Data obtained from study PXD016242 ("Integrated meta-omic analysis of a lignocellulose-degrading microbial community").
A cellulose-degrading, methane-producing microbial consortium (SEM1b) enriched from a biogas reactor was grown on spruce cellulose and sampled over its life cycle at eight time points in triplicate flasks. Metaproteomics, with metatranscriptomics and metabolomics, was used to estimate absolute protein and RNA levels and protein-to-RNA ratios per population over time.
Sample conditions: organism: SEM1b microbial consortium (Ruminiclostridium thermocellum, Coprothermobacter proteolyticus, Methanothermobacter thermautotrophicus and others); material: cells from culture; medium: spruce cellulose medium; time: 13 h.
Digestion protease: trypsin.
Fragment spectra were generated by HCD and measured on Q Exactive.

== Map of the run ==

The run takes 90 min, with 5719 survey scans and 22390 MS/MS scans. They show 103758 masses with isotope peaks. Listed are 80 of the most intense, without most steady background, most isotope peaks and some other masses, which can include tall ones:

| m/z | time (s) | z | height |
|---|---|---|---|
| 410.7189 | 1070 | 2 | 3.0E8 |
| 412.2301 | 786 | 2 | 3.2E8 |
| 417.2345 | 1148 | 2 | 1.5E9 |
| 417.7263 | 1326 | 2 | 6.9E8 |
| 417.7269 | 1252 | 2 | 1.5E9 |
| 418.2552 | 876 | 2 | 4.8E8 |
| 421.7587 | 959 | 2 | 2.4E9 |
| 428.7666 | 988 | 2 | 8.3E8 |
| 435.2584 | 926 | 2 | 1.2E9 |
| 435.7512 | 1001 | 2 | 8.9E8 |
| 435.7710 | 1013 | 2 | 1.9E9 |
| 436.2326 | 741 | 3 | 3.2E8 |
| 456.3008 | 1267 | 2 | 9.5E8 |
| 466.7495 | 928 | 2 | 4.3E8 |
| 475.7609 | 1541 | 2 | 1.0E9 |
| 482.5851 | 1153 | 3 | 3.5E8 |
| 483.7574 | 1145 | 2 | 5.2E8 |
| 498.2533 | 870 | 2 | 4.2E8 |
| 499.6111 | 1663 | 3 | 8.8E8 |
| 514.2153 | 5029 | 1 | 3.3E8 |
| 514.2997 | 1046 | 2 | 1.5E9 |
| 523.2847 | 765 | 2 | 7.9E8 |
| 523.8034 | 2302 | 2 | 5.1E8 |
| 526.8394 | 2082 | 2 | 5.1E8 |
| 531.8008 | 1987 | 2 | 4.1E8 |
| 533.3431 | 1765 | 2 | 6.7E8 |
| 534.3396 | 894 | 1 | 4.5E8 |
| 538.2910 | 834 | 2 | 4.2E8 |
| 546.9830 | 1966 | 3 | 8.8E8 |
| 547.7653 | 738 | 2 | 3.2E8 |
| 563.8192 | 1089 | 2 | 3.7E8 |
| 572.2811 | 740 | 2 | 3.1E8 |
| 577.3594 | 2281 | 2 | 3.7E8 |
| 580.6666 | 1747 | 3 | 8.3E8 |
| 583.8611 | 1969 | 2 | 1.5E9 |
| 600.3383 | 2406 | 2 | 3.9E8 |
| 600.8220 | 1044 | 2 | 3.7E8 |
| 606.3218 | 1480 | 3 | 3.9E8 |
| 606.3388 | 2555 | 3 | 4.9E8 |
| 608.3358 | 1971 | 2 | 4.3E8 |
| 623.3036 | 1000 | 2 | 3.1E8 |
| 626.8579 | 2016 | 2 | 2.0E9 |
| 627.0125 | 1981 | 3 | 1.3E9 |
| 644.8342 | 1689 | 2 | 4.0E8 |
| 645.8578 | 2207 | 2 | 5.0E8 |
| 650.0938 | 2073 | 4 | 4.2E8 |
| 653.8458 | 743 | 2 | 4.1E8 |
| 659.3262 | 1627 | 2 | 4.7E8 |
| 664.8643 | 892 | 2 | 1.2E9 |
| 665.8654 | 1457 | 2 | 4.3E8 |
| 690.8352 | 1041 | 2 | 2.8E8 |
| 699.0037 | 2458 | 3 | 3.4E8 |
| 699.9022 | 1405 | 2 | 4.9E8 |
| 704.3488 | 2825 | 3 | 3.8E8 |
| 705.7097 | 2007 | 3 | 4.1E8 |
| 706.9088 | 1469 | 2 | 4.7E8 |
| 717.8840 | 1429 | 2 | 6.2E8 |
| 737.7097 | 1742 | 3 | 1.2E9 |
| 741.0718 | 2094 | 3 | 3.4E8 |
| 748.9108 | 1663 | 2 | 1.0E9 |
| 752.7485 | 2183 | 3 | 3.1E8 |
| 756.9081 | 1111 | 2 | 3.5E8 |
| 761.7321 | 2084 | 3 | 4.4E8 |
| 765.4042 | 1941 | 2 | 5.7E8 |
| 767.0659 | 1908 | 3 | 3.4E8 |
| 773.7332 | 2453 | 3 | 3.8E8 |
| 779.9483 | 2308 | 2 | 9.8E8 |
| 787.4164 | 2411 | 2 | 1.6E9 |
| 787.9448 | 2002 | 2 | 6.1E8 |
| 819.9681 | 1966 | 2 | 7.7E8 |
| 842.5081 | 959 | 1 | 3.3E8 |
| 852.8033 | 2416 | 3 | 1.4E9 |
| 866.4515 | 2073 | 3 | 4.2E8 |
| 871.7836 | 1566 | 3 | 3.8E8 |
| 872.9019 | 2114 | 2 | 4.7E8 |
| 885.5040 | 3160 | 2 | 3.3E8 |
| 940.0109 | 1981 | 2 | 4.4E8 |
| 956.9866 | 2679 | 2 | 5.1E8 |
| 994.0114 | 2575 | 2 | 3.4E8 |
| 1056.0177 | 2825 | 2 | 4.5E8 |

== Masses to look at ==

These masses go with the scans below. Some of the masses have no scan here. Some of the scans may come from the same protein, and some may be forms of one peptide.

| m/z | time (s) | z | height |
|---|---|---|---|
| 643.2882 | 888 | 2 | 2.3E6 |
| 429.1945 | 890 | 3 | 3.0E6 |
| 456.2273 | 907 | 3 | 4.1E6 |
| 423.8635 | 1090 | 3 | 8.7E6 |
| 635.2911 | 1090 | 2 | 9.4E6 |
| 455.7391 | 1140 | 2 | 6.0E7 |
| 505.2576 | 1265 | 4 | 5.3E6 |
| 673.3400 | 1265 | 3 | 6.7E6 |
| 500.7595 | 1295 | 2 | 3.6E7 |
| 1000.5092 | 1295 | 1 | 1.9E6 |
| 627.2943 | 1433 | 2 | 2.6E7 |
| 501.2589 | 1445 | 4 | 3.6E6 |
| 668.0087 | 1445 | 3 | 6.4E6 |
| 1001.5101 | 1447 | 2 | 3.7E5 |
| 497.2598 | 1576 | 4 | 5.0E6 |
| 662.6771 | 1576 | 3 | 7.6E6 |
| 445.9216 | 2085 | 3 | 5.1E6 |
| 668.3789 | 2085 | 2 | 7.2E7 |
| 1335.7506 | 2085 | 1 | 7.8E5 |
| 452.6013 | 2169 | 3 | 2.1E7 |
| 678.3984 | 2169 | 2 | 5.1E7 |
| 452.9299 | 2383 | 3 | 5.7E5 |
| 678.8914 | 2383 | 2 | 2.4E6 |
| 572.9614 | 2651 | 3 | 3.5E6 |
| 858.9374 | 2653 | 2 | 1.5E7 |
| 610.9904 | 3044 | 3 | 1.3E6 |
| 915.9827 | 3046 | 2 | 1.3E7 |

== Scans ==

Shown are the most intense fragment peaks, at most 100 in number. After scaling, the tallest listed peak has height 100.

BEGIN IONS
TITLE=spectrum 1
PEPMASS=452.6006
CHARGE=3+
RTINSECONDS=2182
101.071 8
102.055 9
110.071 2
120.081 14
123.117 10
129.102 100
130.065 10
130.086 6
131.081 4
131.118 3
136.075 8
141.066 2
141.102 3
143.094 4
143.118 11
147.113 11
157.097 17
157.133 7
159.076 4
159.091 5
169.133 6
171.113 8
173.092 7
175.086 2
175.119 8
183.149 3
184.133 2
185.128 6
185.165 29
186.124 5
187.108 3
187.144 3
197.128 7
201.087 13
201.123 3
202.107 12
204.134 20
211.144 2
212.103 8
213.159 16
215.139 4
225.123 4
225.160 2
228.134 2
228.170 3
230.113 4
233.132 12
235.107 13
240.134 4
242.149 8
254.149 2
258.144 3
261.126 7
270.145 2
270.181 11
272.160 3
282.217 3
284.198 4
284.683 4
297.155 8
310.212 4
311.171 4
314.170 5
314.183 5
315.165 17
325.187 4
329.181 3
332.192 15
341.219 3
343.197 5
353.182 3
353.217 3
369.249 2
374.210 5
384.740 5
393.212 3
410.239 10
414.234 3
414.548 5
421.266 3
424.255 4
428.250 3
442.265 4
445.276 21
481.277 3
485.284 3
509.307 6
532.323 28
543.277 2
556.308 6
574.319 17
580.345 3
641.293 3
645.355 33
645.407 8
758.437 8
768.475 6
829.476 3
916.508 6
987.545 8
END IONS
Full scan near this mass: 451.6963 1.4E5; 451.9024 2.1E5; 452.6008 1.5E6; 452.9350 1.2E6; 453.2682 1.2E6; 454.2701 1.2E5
Matched peaks:
101.071 immonium Q
102.055 immonium E
129.102 a2
130.086 y1-NH3
131.081 int AS-CO
141.066 int AS-H2O
143.118 int VA-CO
147.113 y1
157.097 b2
157.133 int AL-CO
159.076 int AS
171.113 int VA
173.092 int AE-CO
185.128 int AL
185.165 int VI-CO
186.124 y2-H2O
187.108 y2-NH3
201.087 int AE
204.134 y2
212.103 int ASA-H2O
213.159 int VI
230.113 int ASA
240.134 int VAS-H2O
242.149 int LQ
254.149 int SAL-H2O
258.144 int VAS
270.181 b3
272.160 int SAL
284.198 int IVA
314.170 int LAE
314.183 y3-H2O
315.165 y3-NH3
329.181 int VASA
332.192 y3
343.197 int ASAL
369.249 b4
428.250 y4-NH3
445.276 y4
509.307 b6-H2O
556.308 y5-H2O
574.319 y5
580.345 b7-H2O
645.355 y6
758.437 y7
829.476 y8
916.508 y9
987.545 y10
Suggested sequence: GVIVASALAELQGK, probability 0.99

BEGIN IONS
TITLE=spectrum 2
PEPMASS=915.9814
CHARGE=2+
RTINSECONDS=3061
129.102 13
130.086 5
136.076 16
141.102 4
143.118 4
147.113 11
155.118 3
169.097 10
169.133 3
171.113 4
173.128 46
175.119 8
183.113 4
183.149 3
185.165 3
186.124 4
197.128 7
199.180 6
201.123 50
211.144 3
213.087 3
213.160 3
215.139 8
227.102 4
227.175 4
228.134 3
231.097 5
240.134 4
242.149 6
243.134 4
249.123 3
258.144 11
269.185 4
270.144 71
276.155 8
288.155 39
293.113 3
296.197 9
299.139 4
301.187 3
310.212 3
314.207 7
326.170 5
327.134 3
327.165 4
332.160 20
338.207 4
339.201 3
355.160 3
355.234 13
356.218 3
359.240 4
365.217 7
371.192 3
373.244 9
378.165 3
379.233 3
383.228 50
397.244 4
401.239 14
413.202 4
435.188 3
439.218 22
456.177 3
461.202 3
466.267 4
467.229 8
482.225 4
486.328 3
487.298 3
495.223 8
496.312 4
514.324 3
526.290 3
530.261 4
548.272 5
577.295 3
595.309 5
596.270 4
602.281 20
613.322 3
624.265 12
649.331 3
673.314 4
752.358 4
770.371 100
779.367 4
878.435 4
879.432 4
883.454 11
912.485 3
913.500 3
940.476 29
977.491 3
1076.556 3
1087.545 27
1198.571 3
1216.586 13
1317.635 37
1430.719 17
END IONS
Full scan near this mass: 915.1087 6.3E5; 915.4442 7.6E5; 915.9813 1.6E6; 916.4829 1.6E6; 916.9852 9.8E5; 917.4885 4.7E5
Matched peaks:
129.102 y1-H2O
130.086 y1-NH3
136.076 immonium Y
141.102 int PA-CO
143.118 int GL-CO
147.113 y1
169.097 int PA
171.113 int GL
173.128 a2
183.113 b2-H2O
183.149 int LP-CO
197.128 int IT-H2O
199.180 int II-CO
201.123 b2
211.144 int LP
213.087 int TE-H2O
215.139 int IT
227.175 int II
231.097 int TE
258.144 y2-H2O
270.144 b3-H2O
276.155 y2
288.155 b3
293.113 int YE
296.197 int LSI-H2O
299.139 int YY-CO
314.207 int LSI
327.134 int YY
332.160 int PAY
339.201 int GLPA
373.244 a4
378.165 int TEF
383.228 b4-H2O
401.239 b4
435.188 int TEFG
439.218 y3
456.177 int YYE
486.328 a5
495.223 int PAYY
496.312 b5-H2O
514.324 b5
602.281 y4
624.265 int PAYYE
673.314 y5
752.358 y6-H2O
770.371 y6
883.454 y7
940.476 y8
1087.545 y9
1198.571 y10-H2O
1216.586 y10
1317.635 y11
1430.719 y12
Suggested sequence: SLSIITEFGLPAYYEK, probability 0.99

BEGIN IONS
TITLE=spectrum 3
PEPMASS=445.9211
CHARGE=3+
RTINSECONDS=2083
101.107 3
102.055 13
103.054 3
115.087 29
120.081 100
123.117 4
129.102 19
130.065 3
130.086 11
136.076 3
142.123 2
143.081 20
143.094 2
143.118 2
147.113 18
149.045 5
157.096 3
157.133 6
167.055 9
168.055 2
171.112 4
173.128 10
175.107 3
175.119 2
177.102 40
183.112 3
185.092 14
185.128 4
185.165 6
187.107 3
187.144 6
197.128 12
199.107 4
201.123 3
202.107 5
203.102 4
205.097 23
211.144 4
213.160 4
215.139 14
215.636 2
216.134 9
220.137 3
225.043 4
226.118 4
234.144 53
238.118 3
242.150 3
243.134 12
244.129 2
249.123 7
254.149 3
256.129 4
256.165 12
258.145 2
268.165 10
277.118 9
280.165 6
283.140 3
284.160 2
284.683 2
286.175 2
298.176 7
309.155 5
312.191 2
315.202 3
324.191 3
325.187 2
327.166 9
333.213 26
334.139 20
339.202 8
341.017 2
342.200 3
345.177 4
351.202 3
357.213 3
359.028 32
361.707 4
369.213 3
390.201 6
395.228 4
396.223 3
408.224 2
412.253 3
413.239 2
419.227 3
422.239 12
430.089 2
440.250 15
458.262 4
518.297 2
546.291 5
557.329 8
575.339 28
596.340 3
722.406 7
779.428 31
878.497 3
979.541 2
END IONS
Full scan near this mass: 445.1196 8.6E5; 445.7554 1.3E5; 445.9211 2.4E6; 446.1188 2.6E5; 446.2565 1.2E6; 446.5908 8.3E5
Matched peaks:
101.107 immonium K
102.055 immonium E
115.087 a2
120.081 immonium F
129.102 y1-H2O
130.086 y1-NH3
143.081 b2
147.113 y1
157.096 int VG
157.133 int AL-CO
173.128 int TV-CO
175.107 int TT-CO
177.102 int GF-CO
183.112 int TV-H2O
185.092 int TT-H2O
185.128 int AL
185.165 int LV-CO
187.107 int VS
201.123 int TV
203.102 int TT
205.097 int GF
213.160 int LV
215.139 y4-NH3^2
216.134 y2-H2O
234.144 y2
243.134 int EL
249.123 int FE-CO
256.165 b3
258.145 int TVG
268.165 int ALT-H2O
277.118 int FE
286.175 int ALT
315.202 y3-H2O
324.191 int ELV-H2O
333.213 y3
334.139 int GFE
339.202 b4-H2O
342.200 int ELV
357.213 b4
361.707 y6^2
390.201 int FEL
422.239 y12^3
440.250 parent-NH3^3
458.262 b5
557.329 b6
575.339 y5
596.340 b7-H2O
722.406 y6
779.428 y7
878.497 y8
979.541 y9
Suggested sequence: AALTTVGFELVSK, probability 0.99

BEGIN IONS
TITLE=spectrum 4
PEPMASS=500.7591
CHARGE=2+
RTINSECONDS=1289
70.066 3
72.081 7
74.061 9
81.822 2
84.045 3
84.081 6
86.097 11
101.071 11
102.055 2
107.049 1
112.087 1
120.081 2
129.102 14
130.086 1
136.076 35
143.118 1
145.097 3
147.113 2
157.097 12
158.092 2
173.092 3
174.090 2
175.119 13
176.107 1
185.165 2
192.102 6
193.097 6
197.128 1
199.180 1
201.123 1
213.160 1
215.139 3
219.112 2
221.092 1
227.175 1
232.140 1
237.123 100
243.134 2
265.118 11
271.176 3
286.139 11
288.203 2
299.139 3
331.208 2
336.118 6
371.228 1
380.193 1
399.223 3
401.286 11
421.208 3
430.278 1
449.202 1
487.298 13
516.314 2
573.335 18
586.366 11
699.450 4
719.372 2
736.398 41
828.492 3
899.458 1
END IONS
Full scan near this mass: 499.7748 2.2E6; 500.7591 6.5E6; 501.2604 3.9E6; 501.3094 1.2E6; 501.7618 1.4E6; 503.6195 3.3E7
Matched peaks:
74.061 a1
86.097 immonium L/I
112.087 immonium R-NH3
136.076 immonium Y
158.092 y1-NH3
175.119 y1
193.097 int YG-CO
199.180 int IL-CO
221.092 int YG
227.175 int IL
237.123 a2
265.118 b2
271.176 y2-NH3
286.139 int GDI
288.203 y2
336.118 int YGD
399.223 int GDIL
401.286 y3
449.202 int YGDI
516.314 y4
573.335 y5
719.372 y6-NH3
736.398 y6
899.458 y7
Suggested sequence: TYYGDILR, probability 0.99

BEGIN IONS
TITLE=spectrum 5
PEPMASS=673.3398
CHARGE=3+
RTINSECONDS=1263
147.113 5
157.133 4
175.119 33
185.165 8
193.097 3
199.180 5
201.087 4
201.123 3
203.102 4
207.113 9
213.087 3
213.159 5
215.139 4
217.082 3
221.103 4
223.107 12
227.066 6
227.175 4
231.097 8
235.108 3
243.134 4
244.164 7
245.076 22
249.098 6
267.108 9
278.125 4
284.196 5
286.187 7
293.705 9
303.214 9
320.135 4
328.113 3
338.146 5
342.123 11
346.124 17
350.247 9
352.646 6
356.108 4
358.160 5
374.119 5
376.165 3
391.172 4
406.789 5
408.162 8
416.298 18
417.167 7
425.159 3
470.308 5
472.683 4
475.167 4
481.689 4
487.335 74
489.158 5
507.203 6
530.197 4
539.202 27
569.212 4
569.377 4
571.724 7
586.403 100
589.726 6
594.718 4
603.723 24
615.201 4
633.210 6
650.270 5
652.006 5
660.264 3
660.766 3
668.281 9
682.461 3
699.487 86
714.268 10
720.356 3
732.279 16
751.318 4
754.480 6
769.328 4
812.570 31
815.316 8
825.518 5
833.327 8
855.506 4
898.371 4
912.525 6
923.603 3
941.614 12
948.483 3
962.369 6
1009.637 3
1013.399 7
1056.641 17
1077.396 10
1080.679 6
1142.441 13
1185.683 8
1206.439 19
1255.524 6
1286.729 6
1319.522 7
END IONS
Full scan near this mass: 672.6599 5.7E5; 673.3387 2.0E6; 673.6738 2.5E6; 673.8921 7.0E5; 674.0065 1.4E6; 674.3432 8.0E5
Matched peaks:
175.119 y1
185.165 int LV-CO
199.180 int LL-CO
201.123 int VT
203.102 int TE-CO
213.087 int TE-H2O
213.159 int LV
215.139 int EL-CO
217.082 int ED-CO
227.066 int ED-H2O
227.175 int LL
231.097 int TE
243.134 int EL
245.076 int ED
278.125 b3-CH4SO
284.196 int LVA
286.187 y2-NH3
293.705 y5^2
303.214 y2
328.113 int TED-H2O
342.123 b3
346.124 int TED
350.247 y6^2
356.108 int EDE-H2O
358.160 int DEL
374.119 int EDE
406.789 y7^2
408.162 b8-H2O^2
416.298 y3
417.167 b8^2
425.159 b4-CH4SO
470.308 y4-NH3
472.683 b9-H2O^2
475.167 int TEDE
481.689 b9^2
487.335 y4
489.158 b4
530.197 b10-H2O^2
539.202 b10^2
569.212 b6-CH4SO
569.377 y5-NH3
586.403 y5
594.718 b11-H2O^2
603.723 b11^2
615.201 b6-H2O
633.210 b6
652.006 parent-CH4SO^3
660.264 b12^2
660.766 b12^2+i
668.281 b7-CH4SO
682.461 y6-NH3
699.487 y6
714.268 b7-H2O
732.279 b7
769.328 b8-CH4SO
812.570 y7
815.316 b8-H2O
833.327 b8
898.371 b9-CH4SO
923.603 y8-H2O
941.614 y8
962.369 b9
1013.399 b10-CH4SO
1056.641 y9
1077.396 b10
1142.441 b11-CH4SO
1185.683 y10
1206.439 b11
1255.524 b12-CH4SO
1286.729 y11
1319.522 b12
Suggested sequence: M(ox)GHM(ox)GSVTEDELLVALKR, probability 0.99

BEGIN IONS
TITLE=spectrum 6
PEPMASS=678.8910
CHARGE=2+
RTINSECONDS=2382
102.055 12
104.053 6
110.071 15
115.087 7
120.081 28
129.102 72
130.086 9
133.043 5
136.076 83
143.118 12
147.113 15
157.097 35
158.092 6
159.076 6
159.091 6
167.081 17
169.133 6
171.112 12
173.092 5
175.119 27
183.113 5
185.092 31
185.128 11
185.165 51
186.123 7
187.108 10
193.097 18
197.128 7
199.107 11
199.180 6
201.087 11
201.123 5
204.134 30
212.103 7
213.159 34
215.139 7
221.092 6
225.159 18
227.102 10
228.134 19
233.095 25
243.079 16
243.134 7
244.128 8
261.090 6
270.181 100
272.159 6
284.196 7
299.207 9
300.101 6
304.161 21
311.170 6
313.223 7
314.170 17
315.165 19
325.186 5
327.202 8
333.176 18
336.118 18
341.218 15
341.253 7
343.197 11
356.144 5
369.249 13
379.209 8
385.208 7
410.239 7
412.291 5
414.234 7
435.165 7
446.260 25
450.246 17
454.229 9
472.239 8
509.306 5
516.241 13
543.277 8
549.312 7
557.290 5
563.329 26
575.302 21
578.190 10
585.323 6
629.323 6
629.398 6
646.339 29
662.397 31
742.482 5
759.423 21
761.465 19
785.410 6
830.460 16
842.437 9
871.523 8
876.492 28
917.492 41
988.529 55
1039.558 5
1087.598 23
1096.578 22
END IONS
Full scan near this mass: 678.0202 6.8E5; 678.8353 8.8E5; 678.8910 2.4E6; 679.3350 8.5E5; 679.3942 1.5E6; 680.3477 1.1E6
Relative to scan 1, the neutral mass is about 0.99 Da heavier. Recurring here: scan 1's b2, b3, b4, y1 and y2. Shifted by that mass: scan 1's y3 to 333.176, y4 to 446.260, y5 to 575.302, y6 to 646.339, y7 to 759.423.
Matched peaks:
102.055 immonium E
129.102 a2
130.086 y1-NH3
147.113 y1
157.097 b2
186.123 y2-H2O
187.108 y2-NH3
204.134 y2
270.181 b3
272.159 int SAL
284.196 int IVA
314.170 int LAE
315.165 y3-H2O
333.176 y3
341.253 a4
343.197 int ASAL
369.249 b4
385.208 int ALAE
446.260 y4
450.246 y9-H2O^2
509.306 b6-H2O
557.290 y5-H2O
575.302 y5
646.339 y6
759.423 y7
830.460 y8
917.492 y9
988.529 y10
1087.598 y11
Suggested sequence: GVIVASALAELQ(deam)GK, probability 0.99

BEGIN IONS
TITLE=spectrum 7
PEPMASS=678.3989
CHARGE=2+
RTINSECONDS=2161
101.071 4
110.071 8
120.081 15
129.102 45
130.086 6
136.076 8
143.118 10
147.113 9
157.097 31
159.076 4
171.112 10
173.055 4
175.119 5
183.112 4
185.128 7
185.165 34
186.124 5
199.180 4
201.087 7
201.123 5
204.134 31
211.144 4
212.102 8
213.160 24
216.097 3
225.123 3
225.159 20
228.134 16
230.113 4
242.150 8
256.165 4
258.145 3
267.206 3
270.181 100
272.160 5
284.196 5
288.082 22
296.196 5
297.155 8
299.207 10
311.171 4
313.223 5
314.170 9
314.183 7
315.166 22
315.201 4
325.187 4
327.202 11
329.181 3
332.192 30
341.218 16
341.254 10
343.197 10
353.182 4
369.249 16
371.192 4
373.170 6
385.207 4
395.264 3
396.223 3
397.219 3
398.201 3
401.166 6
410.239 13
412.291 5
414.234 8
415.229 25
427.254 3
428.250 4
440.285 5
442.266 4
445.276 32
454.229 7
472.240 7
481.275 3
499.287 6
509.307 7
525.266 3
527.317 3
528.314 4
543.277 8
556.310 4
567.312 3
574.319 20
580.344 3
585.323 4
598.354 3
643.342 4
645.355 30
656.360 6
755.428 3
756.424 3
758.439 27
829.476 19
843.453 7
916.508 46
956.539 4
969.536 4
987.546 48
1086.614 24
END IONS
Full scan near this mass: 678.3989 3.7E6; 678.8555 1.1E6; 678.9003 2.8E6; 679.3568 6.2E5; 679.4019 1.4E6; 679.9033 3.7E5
The same neutral mass as scan 1, at another charge and at about the same time. Shared peaks include that scan's y3, y4, y5, y6, y7, y8, y9 and y10.
Matched peaks:
101.071 immonium Q
129.102 a2
130.086 y1-NH3
143.118 int VA-CO
147.113 y1
157.097 b2
159.076 int AS
171.112 int VA
185.128 int AL
185.165 int VI-CO
186.124 y2-H2O
201.087 int AE
204.134 y2
212.102 int ASA-H2O
213.160 int VI
230.113 int ASA
242.150 int LQ
256.165 int ALA
258.145 int VAS
270.181 b3
272.160 int SAL
284.196 int IVA
314.170 int LAE
314.183 y3-H2O
315.166 y3-NH3
329.181 int VASA
332.192 y3
341.254 a4
343.197 int ASAL
353.182 int ELQ-H2O
369.249 b4
371.192 int ELQ
385.207 int ALAE
412.291 a5
427.254 int LAEL
428.250 y4-NH3
440.285 b5
445.276 y4
509.307 b6-H2O
527.317 b6
556.310 y5-H2O
574.319 y5
580.344 b7-H2O
598.354 b7
645.355 y6
758.439 y7
829.476 y8
916.508 y9
969.536 y10-H2O
987.546 y10
1086.614 y11
Suggested sequence: GVIVASALAELQGK, probability 0.99

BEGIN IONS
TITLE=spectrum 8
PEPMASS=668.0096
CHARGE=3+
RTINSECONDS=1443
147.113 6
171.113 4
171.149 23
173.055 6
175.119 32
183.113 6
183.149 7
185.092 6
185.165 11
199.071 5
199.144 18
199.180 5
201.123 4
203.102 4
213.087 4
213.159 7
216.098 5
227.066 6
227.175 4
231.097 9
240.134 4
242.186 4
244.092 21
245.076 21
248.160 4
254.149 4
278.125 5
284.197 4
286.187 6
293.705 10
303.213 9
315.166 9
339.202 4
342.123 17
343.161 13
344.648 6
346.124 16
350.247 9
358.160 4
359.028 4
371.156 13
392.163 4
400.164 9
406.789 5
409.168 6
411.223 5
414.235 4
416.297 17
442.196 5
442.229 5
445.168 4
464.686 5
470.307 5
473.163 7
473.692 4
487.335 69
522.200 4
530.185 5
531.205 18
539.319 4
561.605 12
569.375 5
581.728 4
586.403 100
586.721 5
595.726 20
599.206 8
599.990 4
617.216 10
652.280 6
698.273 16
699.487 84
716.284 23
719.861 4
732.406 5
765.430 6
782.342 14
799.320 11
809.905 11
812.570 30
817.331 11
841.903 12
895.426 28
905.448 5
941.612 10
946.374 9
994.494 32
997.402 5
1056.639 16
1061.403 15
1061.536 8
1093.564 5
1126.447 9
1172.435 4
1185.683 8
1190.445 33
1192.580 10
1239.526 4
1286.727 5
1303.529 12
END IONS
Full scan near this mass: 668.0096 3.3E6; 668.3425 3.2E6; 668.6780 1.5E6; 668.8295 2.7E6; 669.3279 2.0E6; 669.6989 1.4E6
Against scan 5, the neutral mass is about 15.99 Da lighter. Shared peaks include scan 5's y6, y6^2, y7, y7^2, y8, y9, y10 and y11. Shifted by that mass, divided by the ion's charge: scan 5's b4 to 473.163, b6 to 617.216, b7 to 716.284, b8 to 817.331, b8^2 to 409.168.
Matched peaks:
171.113 int VA
175.119 y1
183.113 int VT-H2O
185.165 int LV-CO
199.180 int LL-CO
201.123 int VT
203.102 int TE-CO
213.087 int TE-H2O
213.159 int LV
227.066 int ED-H2O
227.175 int LL
231.097 int TE
242.186 int LK
245.076 int ED
278.125 b3-CH4SO
284.197 int LVA
286.187 y2-NH3
293.705 y5^2
303.213 y2
342.123 b3
346.124 int TED
350.247 y6^2
358.160 int DEL
400.164 b8-H2O^2
406.789 y7^2
409.168 b8^2
416.297 y3
445.168 a4
464.686 b9-H2O^2
470.307 y4-NH3
473.163 b4
473.692 b9^2
487.335 y4
522.200 b10-H2O^2
530.185 b5
531.205 b10^2
569.375 y5-NH3
586.403 y5
586.721 b11-H2O^2
595.726 b11^2
599.206 b6-H2O
599.990 y16^3
617.216 b6
698.273 b7-H2O
699.487 y6
716.284 b7
765.430 y14^2
799.320 b8-H2O
812.570 y7
817.331 b8
905.448 b17-H2O^2
941.612 y8
946.374 b9
997.402 b10-CH4SO
1056.639 y9
1061.403 b10
1126.447 b11-CH4SO
1172.435 b11-H2O
1185.683 y10
1190.445 b11
1239.526 b12-CH4SO
1286.727 y11
1303.529 b12
Suggested sequence: M(ox)GHMGSVTEDELLVALKR, probability 0.99

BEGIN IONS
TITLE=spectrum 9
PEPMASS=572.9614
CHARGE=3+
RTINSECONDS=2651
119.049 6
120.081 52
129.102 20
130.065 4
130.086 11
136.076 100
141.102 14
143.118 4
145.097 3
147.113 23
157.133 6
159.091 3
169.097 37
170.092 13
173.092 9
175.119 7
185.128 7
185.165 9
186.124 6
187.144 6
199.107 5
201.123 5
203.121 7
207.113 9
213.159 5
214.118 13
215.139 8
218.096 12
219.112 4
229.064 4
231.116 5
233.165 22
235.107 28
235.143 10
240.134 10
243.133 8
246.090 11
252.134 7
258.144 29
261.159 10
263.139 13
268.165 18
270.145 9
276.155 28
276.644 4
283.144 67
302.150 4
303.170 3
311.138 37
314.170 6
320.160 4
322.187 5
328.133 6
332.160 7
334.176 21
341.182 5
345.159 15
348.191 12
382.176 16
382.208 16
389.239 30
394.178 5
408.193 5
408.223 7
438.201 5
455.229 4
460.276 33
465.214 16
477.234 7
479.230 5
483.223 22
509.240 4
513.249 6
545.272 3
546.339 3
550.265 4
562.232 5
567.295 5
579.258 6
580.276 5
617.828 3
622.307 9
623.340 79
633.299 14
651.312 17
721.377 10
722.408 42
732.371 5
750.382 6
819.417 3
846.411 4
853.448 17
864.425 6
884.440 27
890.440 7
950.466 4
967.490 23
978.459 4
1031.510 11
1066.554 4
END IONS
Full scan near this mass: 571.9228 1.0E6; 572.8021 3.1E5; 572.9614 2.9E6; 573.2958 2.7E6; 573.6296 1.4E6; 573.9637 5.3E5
Matched peaks:
120.081 immonium F
129.102 y1-H2O
130.086 y1-NH3
136.076 immonium Y
141.102 int PA-CO
145.097 int AT-CO
147.113 y1
157.133 int AL-CO
169.097 int PA
173.092 int AT
185.128 int AL
186.124 int VN-CO
199.107 int TP
203.121 int MV-CO
207.113 int YA-CO
214.118 int VN
215.139 int LE-CO
218.096 int NM-CO
219.112 int FA
231.116 int MV
235.107 int YA
235.143 int VY-CO
243.133 int LE
246.090 int NM
252.134 int ATP-H2O
258.144 y2-H2O
263.139 int VY
268.165 int PAV
270.145 int ATP
276.155 y2
283.144 a2
302.150 int FAT-H2O
303.170 y5-H2O^2
311.138 b2
314.170 int ALE
320.160 int FAT
334.176 int VYA
341.182 int ATPA
345.159 int VNM
348.191 int YAL
382.176 b3
382.208 int PAVN
389.239 y3
394.178 int MVY
455.229 a4
460.276 y4
465.214 b4-H2O
477.234 int YALE
483.223 b4
513.249 int PAVNM
580.276 b5
617.828 y11^2
623.340 y5
633.299 b6-H2O
651.312 b6
722.408 y6
732.371 b7-H2O
750.382 b7
846.411 b8-H2O
853.448 y7
864.425 b8
950.466 y8-NH3
967.490 y8
1066.554 y9
Suggested sequence: YFATPAVNMVYALEK, probability 0.99
Apparently also in the isolation window: IFYVNWFR (2+, m/z 572.80): y1 175.119, b2 261.159, y2 322.187, y4 622.307, y5 721.377, y6 884.440, y7 1031.510

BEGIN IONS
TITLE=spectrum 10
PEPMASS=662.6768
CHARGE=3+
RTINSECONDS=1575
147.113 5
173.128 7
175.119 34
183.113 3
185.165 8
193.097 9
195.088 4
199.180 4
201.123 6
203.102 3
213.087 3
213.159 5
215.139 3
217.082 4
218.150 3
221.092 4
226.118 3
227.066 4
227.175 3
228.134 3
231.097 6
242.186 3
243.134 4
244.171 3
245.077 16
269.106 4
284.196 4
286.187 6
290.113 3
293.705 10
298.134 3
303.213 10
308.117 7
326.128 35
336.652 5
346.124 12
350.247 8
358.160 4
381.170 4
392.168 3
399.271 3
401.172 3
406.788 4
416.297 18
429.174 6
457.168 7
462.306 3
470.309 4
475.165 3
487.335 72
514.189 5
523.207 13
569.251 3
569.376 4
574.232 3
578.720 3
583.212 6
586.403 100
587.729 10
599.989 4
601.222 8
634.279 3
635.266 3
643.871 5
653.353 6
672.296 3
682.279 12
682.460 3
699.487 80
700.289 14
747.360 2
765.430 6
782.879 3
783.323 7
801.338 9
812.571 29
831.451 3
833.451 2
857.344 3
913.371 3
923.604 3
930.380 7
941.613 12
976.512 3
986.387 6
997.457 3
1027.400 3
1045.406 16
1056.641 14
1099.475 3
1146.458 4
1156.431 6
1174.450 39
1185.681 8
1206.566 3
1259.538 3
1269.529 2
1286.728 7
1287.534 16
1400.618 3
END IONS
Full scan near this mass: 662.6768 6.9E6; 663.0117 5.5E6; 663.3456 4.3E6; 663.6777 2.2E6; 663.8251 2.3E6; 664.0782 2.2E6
Compared with scan 8, the neutral mass is about 16.00 Da lighter. The peaks in common include that scan's y7, y7^2, y8, y9, y10, y11, y14^2 and y16^3. Moved by the same mass: that scan's b3 to 326.128, b4 to 457.168, b5 to 514.189, b6 to 601.222, b7 to 700.289.
Matched peaks:
173.128 int VT-CO
175.119 y1
183.113 int VT-H2O
185.165 int LV-CO
195.088 int GH
199.180 int LL-CO
201.123 int VT
203.102 int TE-CO
213.087 int TE-H2O
213.159 int LV
215.139 int EL-CO
217.082 int ED-CO
227.066 int ED-H2O
227.175 int LL
231.097 int TE
242.186 int LK
243.134 int EL
244.171 y4^2
245.077 int ED
269.106 int HM
284.196 int LVA
286.187 y2-NH3
293.705 y5^2
298.134 a3
303.213 y2
308.117 b3-H2O
326.128 b3
346.124 int TED
350.247 y6^2
358.160 int DEL
392.168 b8-H2O^2
399.271 y3-NH3
401.172 b8^2
406.788 y7^2
416.297 y3
429.174 a4
457.168 b4
462.306 y8-H2O^2
470.309 y4-NH3
475.165 int TEDE
487.335 y4
514.189 b5
523.207 b10^2
569.376 y5-NH3
578.720 b11-H2O^2
583.212 b6-H2O
586.403 y5
587.729 b11^2
599.989 y16^3
601.222 b6
635.266 b12-H2O^2
643.871 y11^2
672.296 a7
682.279 b7-H2O
682.460 y6-NH3
699.487 y6
700.289 b7
765.430 y14^2
783.323 b8-H2O
801.338 b8
812.571 y7
923.604 y8-H2O
930.380 b9
941.613 y8
1027.400 b10-H2O
1045.406 b10
1056.641 y9
1146.458 a11
1156.431 b11-H2O
1174.450 b11
1185.681 y10
1259.538 a12
1269.529 b12-H2O
1286.728 y11
1287.534 b12
1400.618 b13
Suggested sequence: MGHMGSVTEDELLVALKR, probability 0.99

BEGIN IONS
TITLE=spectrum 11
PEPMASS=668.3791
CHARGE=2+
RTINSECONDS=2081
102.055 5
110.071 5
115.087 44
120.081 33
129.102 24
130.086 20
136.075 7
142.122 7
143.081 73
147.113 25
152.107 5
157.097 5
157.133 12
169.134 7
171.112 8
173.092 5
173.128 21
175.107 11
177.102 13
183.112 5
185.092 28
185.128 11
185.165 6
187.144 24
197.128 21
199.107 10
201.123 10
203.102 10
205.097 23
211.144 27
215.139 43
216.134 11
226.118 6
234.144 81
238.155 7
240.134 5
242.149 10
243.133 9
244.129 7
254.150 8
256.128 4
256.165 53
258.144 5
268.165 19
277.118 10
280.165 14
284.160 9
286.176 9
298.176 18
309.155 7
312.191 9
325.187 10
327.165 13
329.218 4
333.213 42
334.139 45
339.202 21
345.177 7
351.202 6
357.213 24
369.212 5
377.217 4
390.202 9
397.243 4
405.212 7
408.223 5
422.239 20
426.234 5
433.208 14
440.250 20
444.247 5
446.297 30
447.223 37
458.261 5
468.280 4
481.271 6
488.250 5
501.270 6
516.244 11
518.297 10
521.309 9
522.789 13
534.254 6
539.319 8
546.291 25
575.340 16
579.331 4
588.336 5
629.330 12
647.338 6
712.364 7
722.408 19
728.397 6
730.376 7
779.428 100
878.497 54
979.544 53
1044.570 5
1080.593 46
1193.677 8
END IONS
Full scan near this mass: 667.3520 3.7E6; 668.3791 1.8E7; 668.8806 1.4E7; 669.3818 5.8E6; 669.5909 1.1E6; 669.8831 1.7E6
Same neutral mass as scan 3, in a different charge state and at about the same time. Shared peaks include scan 3's y1, y2, y3, y5, y6, y7, y8 and y9.
Matched peaks:
102.055 immonium E
115.087 a2
120.081 immonium F
129.102 y1-H2O
130.086 y1-NH3
143.081 b2
147.113 y1
157.097 int VG
157.133 int AL-CO
173.128 int TV-CO
175.107 int TT-CO
177.102 int GF-CO
183.112 int TV-H2O
185.092 int TT-H2O
185.128 int AL
187.144 int LT-CO
197.128 int LT-H2O
201.123 int TV
203.102 int TT
205.097 int GF
215.139 int LT
216.134 y2-H2O
234.144 y2
238.155 b3-H2O
240.134 int TVG-H2O
243.133 int EL
256.165 b3
258.144 int TVG
268.165 int ALT-H2O
277.118 int FE
286.176 int ALT
329.218 a4
333.213 y3
334.139 int GFE
339.202 b4-H2O
357.213 b4
390.202 int FEL
405.212 int TVGF
433.208 int VGFE
440.250 b5-H2O
446.297 y4
447.223 int GFEL
458.261 b5
481.271 y9-H2O^2
539.319 b6-H2O
575.340 y5
588.336 y11-H2O^2
722.408 y6
779.428 y7
878.497 y8
979.544 y9
1080.593 y10
1193.677 y11
Suggested sequence: AALTTVGFELVSK, probability 0.99

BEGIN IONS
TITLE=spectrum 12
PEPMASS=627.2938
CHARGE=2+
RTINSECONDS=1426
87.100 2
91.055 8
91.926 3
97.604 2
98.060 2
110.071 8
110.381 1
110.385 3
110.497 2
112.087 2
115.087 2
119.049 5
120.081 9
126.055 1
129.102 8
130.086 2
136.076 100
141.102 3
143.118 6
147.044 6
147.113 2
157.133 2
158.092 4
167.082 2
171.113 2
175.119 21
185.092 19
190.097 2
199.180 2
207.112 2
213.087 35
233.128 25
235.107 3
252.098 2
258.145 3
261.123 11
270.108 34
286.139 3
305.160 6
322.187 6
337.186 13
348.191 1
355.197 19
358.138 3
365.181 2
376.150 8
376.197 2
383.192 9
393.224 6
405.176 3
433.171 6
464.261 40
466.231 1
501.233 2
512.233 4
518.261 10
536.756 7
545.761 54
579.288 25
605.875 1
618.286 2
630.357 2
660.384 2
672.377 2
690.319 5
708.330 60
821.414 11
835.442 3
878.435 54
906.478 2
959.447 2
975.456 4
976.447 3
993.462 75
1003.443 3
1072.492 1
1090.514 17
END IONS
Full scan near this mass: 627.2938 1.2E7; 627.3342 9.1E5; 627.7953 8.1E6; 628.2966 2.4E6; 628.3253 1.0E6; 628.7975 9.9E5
Matched peaks:
112.087 immonium R-NH3
120.081 immonium F
136.076 immonium Y
143.118 int GI-CO
158.092 y1-NH3
171.113 int GI
175.119 y1
185.092 int PD-CO
213.087 int PD
233.128 a2
261.123 b2
270.108 int PDG
286.139 int DGI
305.160 y2-NH3
322.187 y2
358.138 b3-H2O
376.150 b3
376.197 y3-NH3
383.192 int PDGI
393.224 y3
405.176 a4
433.171 b4
464.261 y4
512.233 int PDGIE
536.756 y10-H2O^2
545.761 y10^2
579.288 y5
618.286 parent-H2O^2
690.319 y6-H2O
708.330 y6
821.414 y7
878.435 y8
975.456 y9-H2O
993.462 y9
1090.514 y10
Suggested sequence: YPDGIEDAAFR, probability 0.99

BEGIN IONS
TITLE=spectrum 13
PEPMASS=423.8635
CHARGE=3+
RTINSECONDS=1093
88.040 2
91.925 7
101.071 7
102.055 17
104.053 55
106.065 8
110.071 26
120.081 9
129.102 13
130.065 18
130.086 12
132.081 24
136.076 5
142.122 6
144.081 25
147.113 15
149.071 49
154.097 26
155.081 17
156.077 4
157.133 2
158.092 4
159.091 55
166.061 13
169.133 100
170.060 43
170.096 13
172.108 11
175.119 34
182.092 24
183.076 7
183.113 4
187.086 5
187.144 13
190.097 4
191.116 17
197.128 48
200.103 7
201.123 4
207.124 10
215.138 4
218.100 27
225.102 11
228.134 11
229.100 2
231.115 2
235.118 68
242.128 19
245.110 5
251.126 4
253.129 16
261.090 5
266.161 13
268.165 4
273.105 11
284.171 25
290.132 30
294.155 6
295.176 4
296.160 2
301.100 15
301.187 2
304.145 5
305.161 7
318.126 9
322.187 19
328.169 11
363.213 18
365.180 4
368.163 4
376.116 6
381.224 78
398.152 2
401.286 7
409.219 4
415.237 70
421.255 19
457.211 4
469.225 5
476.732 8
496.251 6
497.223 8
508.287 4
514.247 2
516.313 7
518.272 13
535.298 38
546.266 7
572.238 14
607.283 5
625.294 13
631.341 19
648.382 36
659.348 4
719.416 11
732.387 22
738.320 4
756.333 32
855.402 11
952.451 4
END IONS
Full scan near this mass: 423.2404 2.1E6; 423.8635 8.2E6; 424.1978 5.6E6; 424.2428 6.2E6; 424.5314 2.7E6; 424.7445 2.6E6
Matched peaks:
88.040 immonium D
102.055 immonium E
104.053 immonium M
110.071 immonium H
129.102 y1-H2O
130.086 y1-NH3
147.113 y1
159.091 immonium W
191.116 y3^2
266.161 y2-H2O
284.171 y2
290.132 a2
304.145 y5-H2O^2
318.126 b2
328.169 int MPV
363.213 y3-H2O
376.116 int MED
381.224 y3
457.211 int PVME
476.732 y8^2
496.251 y4
514.247 b4
572.238 int PVMED
607.283 y5-H2O
625.294 y5
738.320 y6-H2O
756.333 y6
855.402 y7
952.451 y8
Suggested sequence: WMPVMEDPHK, probability 0.99
Apparently also in the isolation window: QALNVFR (2+, m/z 424.24): y1 175.119, b2 200.103, y2 322.187, y3 421.255, y4 535.298, y5 648.382, y6 719.416

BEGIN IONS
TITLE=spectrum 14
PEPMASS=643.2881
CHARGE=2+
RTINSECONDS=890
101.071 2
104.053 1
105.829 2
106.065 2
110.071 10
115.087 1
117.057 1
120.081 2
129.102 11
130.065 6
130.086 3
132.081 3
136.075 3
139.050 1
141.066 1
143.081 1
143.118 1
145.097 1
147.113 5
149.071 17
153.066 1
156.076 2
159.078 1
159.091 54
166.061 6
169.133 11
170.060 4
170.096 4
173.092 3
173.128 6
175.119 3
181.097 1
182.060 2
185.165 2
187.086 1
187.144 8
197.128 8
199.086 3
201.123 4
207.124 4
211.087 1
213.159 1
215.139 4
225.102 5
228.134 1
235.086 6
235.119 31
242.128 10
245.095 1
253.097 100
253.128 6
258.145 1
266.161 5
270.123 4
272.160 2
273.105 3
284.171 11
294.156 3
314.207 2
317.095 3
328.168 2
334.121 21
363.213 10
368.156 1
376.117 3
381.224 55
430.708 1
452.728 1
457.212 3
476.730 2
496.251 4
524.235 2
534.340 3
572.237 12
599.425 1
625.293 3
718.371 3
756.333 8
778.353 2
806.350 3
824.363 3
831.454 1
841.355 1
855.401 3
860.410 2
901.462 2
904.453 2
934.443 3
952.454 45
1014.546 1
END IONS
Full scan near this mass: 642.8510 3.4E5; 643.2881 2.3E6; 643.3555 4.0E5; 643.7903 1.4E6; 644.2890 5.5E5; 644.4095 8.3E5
Relative to scan 13, this peptide measures about 15.99 Da heavier. The peaks in common include scan 13's y2, y3, y4, y5, y6, y7, y8 and y8^2. Moved by the same mass: that scan's b2 to 334.121.
Matched peaks:
104.053 immonium M
110.071 immonium H
129.102 y1-H2O
130.086 y1-NH3
147.113 y1
159.091 immonium W
266.161 y2-H2O
270.123 b2-CH4SO
284.171 y2
328.168 int PVM
334.121 b2
363.213 y3-H2O
376.117 int MED
381.224 y3
457.212 int PVME
476.730 y8^2
496.251 y4
572.237 int PVMED
625.293 y5
756.333 y6
841.355 b7-CH4SO
855.401 y7
934.443 y8-H2O
952.454 y8
Suggested sequence: WM(ox)PVMEDPHK, probability 0.99

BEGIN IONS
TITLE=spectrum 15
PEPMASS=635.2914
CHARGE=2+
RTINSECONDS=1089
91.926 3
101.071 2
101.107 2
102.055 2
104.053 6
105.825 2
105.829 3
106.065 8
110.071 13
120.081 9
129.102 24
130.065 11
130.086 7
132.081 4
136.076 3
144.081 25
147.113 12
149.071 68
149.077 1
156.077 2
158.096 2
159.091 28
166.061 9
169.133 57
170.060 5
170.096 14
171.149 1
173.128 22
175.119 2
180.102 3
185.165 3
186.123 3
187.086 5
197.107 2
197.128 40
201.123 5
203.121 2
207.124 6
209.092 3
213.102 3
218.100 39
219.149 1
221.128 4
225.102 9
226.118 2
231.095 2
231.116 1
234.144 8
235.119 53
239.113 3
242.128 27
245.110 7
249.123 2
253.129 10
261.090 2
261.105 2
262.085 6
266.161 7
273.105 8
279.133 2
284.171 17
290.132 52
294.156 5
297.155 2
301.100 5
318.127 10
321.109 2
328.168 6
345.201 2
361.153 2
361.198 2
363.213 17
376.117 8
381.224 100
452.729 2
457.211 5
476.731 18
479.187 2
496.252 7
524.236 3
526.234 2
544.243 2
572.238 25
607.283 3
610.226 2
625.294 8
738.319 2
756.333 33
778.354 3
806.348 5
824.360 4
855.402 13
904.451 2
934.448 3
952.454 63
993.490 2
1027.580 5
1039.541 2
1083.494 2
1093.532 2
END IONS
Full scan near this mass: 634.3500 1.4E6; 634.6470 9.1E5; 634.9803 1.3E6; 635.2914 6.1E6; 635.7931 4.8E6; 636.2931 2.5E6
The same neutral mass as scan 13, in a different charge state and at about the same time. Shared peaks include scan 13's y2, y3, y4, y5, y6, y7, y8 and y8^2.
Matched peaks:
101.107 immonium K
102.055 immonium E
104.053 immonium M
110.071 immonium H
129.102 y1-H2O
130.086 y1-NH3
147.113 y1
159.091 immonium W
266.161 y2-H2O
284.171 y2
290.132 a2
318.127 b2
328.168 int MPV
363.213 y3-H2O
376.117 int MED
381.224 y3
457.211 int PVME
476.731 y8^2
479.187 int EDPH
496.252 y4
572.238 int PVMED
607.283 y5-H2O
625.294 y5
738.319 y6-H2O
756.333 y6
855.402 y7
934.448 y8-H2O
952.454 y8
1083.494 y9
Suggested sequence: WMPVMEDPHK, probability 0.99

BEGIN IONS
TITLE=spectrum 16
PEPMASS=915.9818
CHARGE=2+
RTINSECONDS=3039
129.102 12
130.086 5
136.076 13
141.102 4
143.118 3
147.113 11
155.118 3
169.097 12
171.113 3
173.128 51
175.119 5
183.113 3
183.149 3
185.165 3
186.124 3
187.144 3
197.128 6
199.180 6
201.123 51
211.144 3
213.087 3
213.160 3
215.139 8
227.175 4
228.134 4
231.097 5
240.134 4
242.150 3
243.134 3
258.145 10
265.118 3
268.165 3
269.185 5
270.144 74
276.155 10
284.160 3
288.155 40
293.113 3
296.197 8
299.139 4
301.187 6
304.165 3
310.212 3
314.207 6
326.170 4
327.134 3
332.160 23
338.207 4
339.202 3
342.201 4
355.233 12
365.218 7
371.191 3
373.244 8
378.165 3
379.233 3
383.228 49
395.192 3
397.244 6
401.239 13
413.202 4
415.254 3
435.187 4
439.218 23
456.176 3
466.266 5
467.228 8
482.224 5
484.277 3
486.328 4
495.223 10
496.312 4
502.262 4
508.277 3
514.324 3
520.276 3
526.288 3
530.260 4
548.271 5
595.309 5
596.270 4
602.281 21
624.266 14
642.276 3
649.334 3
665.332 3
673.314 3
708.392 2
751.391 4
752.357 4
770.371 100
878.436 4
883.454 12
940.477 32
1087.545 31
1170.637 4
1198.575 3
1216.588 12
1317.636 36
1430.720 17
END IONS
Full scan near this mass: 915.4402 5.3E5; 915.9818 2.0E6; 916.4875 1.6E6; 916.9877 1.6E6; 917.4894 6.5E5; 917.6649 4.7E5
The same precursor as scan 2 and at about the same time. Recurring here: scan 2's y5, y6, y7, y8, y9, y10, y11 and y12.
Matched peaks:
129.102 y1-H2O
130.086 y1-NH3
136.076 immonium Y
141.102 int PA-CO
143.118 int GL-CO
147.113 y1
169.097 int PA
171.113 int GL
173.128 a2
183.113 b2-H2O
183.149 int LP-CO
187.144 int IT-CO
197.128 int IT-H2O
199.180 int II-CO
201.123 b2
211.144 int LP
213.087 int TE-H2O
215.139 int IT
227.175 int II
231.097 int TE
258.145 y2-H2O
265.118 int YE-CO
268.165 int GLP
270.144 b3-H2O
276.155 y2
288.155 b3
293.113 int YE
296.197 int LSI-H2O
299.139 int YY-CO
314.207 int LSI
327.134 int YY
332.160 int PAY
339.202 int GLPA
373.244 a4
378.165 int TEF
383.228 b4-H2O
401.239 b4
415.254 int SIIT
435.187 int TEFG
439.218 y3
456.176 int YYE
486.328 a5
495.223 int PAYY
496.312 b5-H2O
514.324 b5
602.281 y4
624.266 int PAYYE
673.314 y5
752.357 y6-H2O
770.371 y6
883.454 y7
940.477 y8
1087.545 y9
1198.575 y10-H2O
1216.588 y10
1317.636 y11
1430.720 y12
Suggested sequence: SLSIITEFGLPAYYEK, probability 0.99

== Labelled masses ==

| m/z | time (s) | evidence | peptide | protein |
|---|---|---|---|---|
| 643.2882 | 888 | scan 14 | WM(ox)PVMEDPHK | Alanine--glyoxylate aminotransferase 1 (B5Y5X4) |
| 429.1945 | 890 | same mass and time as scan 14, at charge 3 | WM(ox)PVMEDPHK | Alanine--glyoxylate aminotransferase 1 (B5Y5X4) |
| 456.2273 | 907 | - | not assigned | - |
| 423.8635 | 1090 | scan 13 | WMPVMEDPHK | Alanine--glyoxylate aminotransferase 1 (B5Y5X4) |
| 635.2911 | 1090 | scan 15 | WMPVMEDPHK | Alanine--glyoxylate aminotransferase 1 (B5Y5X4) |
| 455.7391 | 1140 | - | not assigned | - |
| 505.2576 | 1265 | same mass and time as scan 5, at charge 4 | M(ox)GHM(ox)GSVTEDELLVALKR | Alanine--glyoxylate aminotransferase 1 (B5Y5X4) |
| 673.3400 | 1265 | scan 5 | M(ox)GHM(ox)GSVTEDELLVALKR | Alanine--glyoxylate aminotransferase 1 (B5Y5X4) |
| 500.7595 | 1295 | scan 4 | TYYGDILR | Alanine--glyoxylate aminotransferase 1 (B5Y5X4) |
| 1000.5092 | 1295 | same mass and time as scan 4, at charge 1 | TYYGDILR | Alanine--glyoxylate aminotransferase 1 (B5Y5X4) |
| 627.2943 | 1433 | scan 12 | YPDGIEDAAFR | Alanine--glyoxylate aminotransferase 1 (B5Y5X4) |
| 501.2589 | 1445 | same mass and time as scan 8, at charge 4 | M(ox)GHMGSVTEDELLVALKR | Alanine--glyoxylate aminotransferase 1 (B5Y5X4) |
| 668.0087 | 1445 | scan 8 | M(ox)GHMGSVTEDELLVALKR | Alanine--glyoxylate aminotransferase 1 (B5Y5X4) |
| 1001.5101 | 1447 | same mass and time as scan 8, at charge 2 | M(ox)GHMGSVTEDELLVALKR | Alanine--glyoxylate aminotransferase 1 (B5Y5X4) |
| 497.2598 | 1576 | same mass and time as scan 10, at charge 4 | MGHMGSVTEDELLVALKR | Alanine--glyoxylate aminotransferase 1 (B5Y5X4) |
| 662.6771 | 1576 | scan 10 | MGHMGSVTEDELLVALKR | Alanine--glyoxylate aminotransferase 1 (B5Y5X4) |
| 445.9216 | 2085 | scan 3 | AALTTVGFELVSK | Alanine--glyoxylate aminotransferase 1 (B5Y5X4) |
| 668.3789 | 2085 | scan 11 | AALTTVGFELVSK | Alanine--glyoxylate aminotransferase 1 (B5Y5X4) |
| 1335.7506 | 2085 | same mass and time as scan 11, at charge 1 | AALTTVGFELVSK | Alanine--glyoxylate aminotransferase 1 (B5Y5X4) |
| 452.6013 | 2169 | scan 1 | GVIVASALAELQGK | Alanine--glyoxylate aminotransferase 1 (B5Y5X4) |
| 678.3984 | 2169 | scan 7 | GVIVASALAELQGK | Alanine--glyoxylate aminotransferase 1 (B5Y5X4) |
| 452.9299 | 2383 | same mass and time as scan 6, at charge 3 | GVIVASALAELQ(deam)GK | Alanine--glyoxylate aminotransferase 1 (B5Y5X4) |
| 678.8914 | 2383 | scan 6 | GVIVASALAELQ(deam)GK | Alanine--glyoxylate aminotransferase 1 (B5Y5X4) |
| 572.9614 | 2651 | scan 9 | YFATPAVNMVYALEK | Alanine--glyoxylate aminotransferase 1 (B5Y5X4) |
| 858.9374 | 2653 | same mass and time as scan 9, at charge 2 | YFATPAVNMVYALEK | Alanine--glyoxylate aminotransferase 1 (B5Y5X4) |
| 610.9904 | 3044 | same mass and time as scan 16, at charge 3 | SLSIITEFGLPAYYEK | Alanine--glyoxylate aminotransferase 1 (B5Y5X4) |
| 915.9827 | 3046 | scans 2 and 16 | SLSIITEFGLPAYYEK | Alanine--glyoxylate aminotransferase 1 (B5Y5X4) |

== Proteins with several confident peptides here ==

- Scans 1, 2, 3, 4, 5, 6, 7, 8, 9, 10, 11, 12, 13, 14, 15 and 16: 8 peptides of Alanine--glyoxylate aminotransferase 1 (COPRO5265_1352, B5Y5X4, Coprothermobacter proteolyticus). These scans cover residues 220-268, 278-290, 301-311, 318-331 and 335-352 of its 376 residues.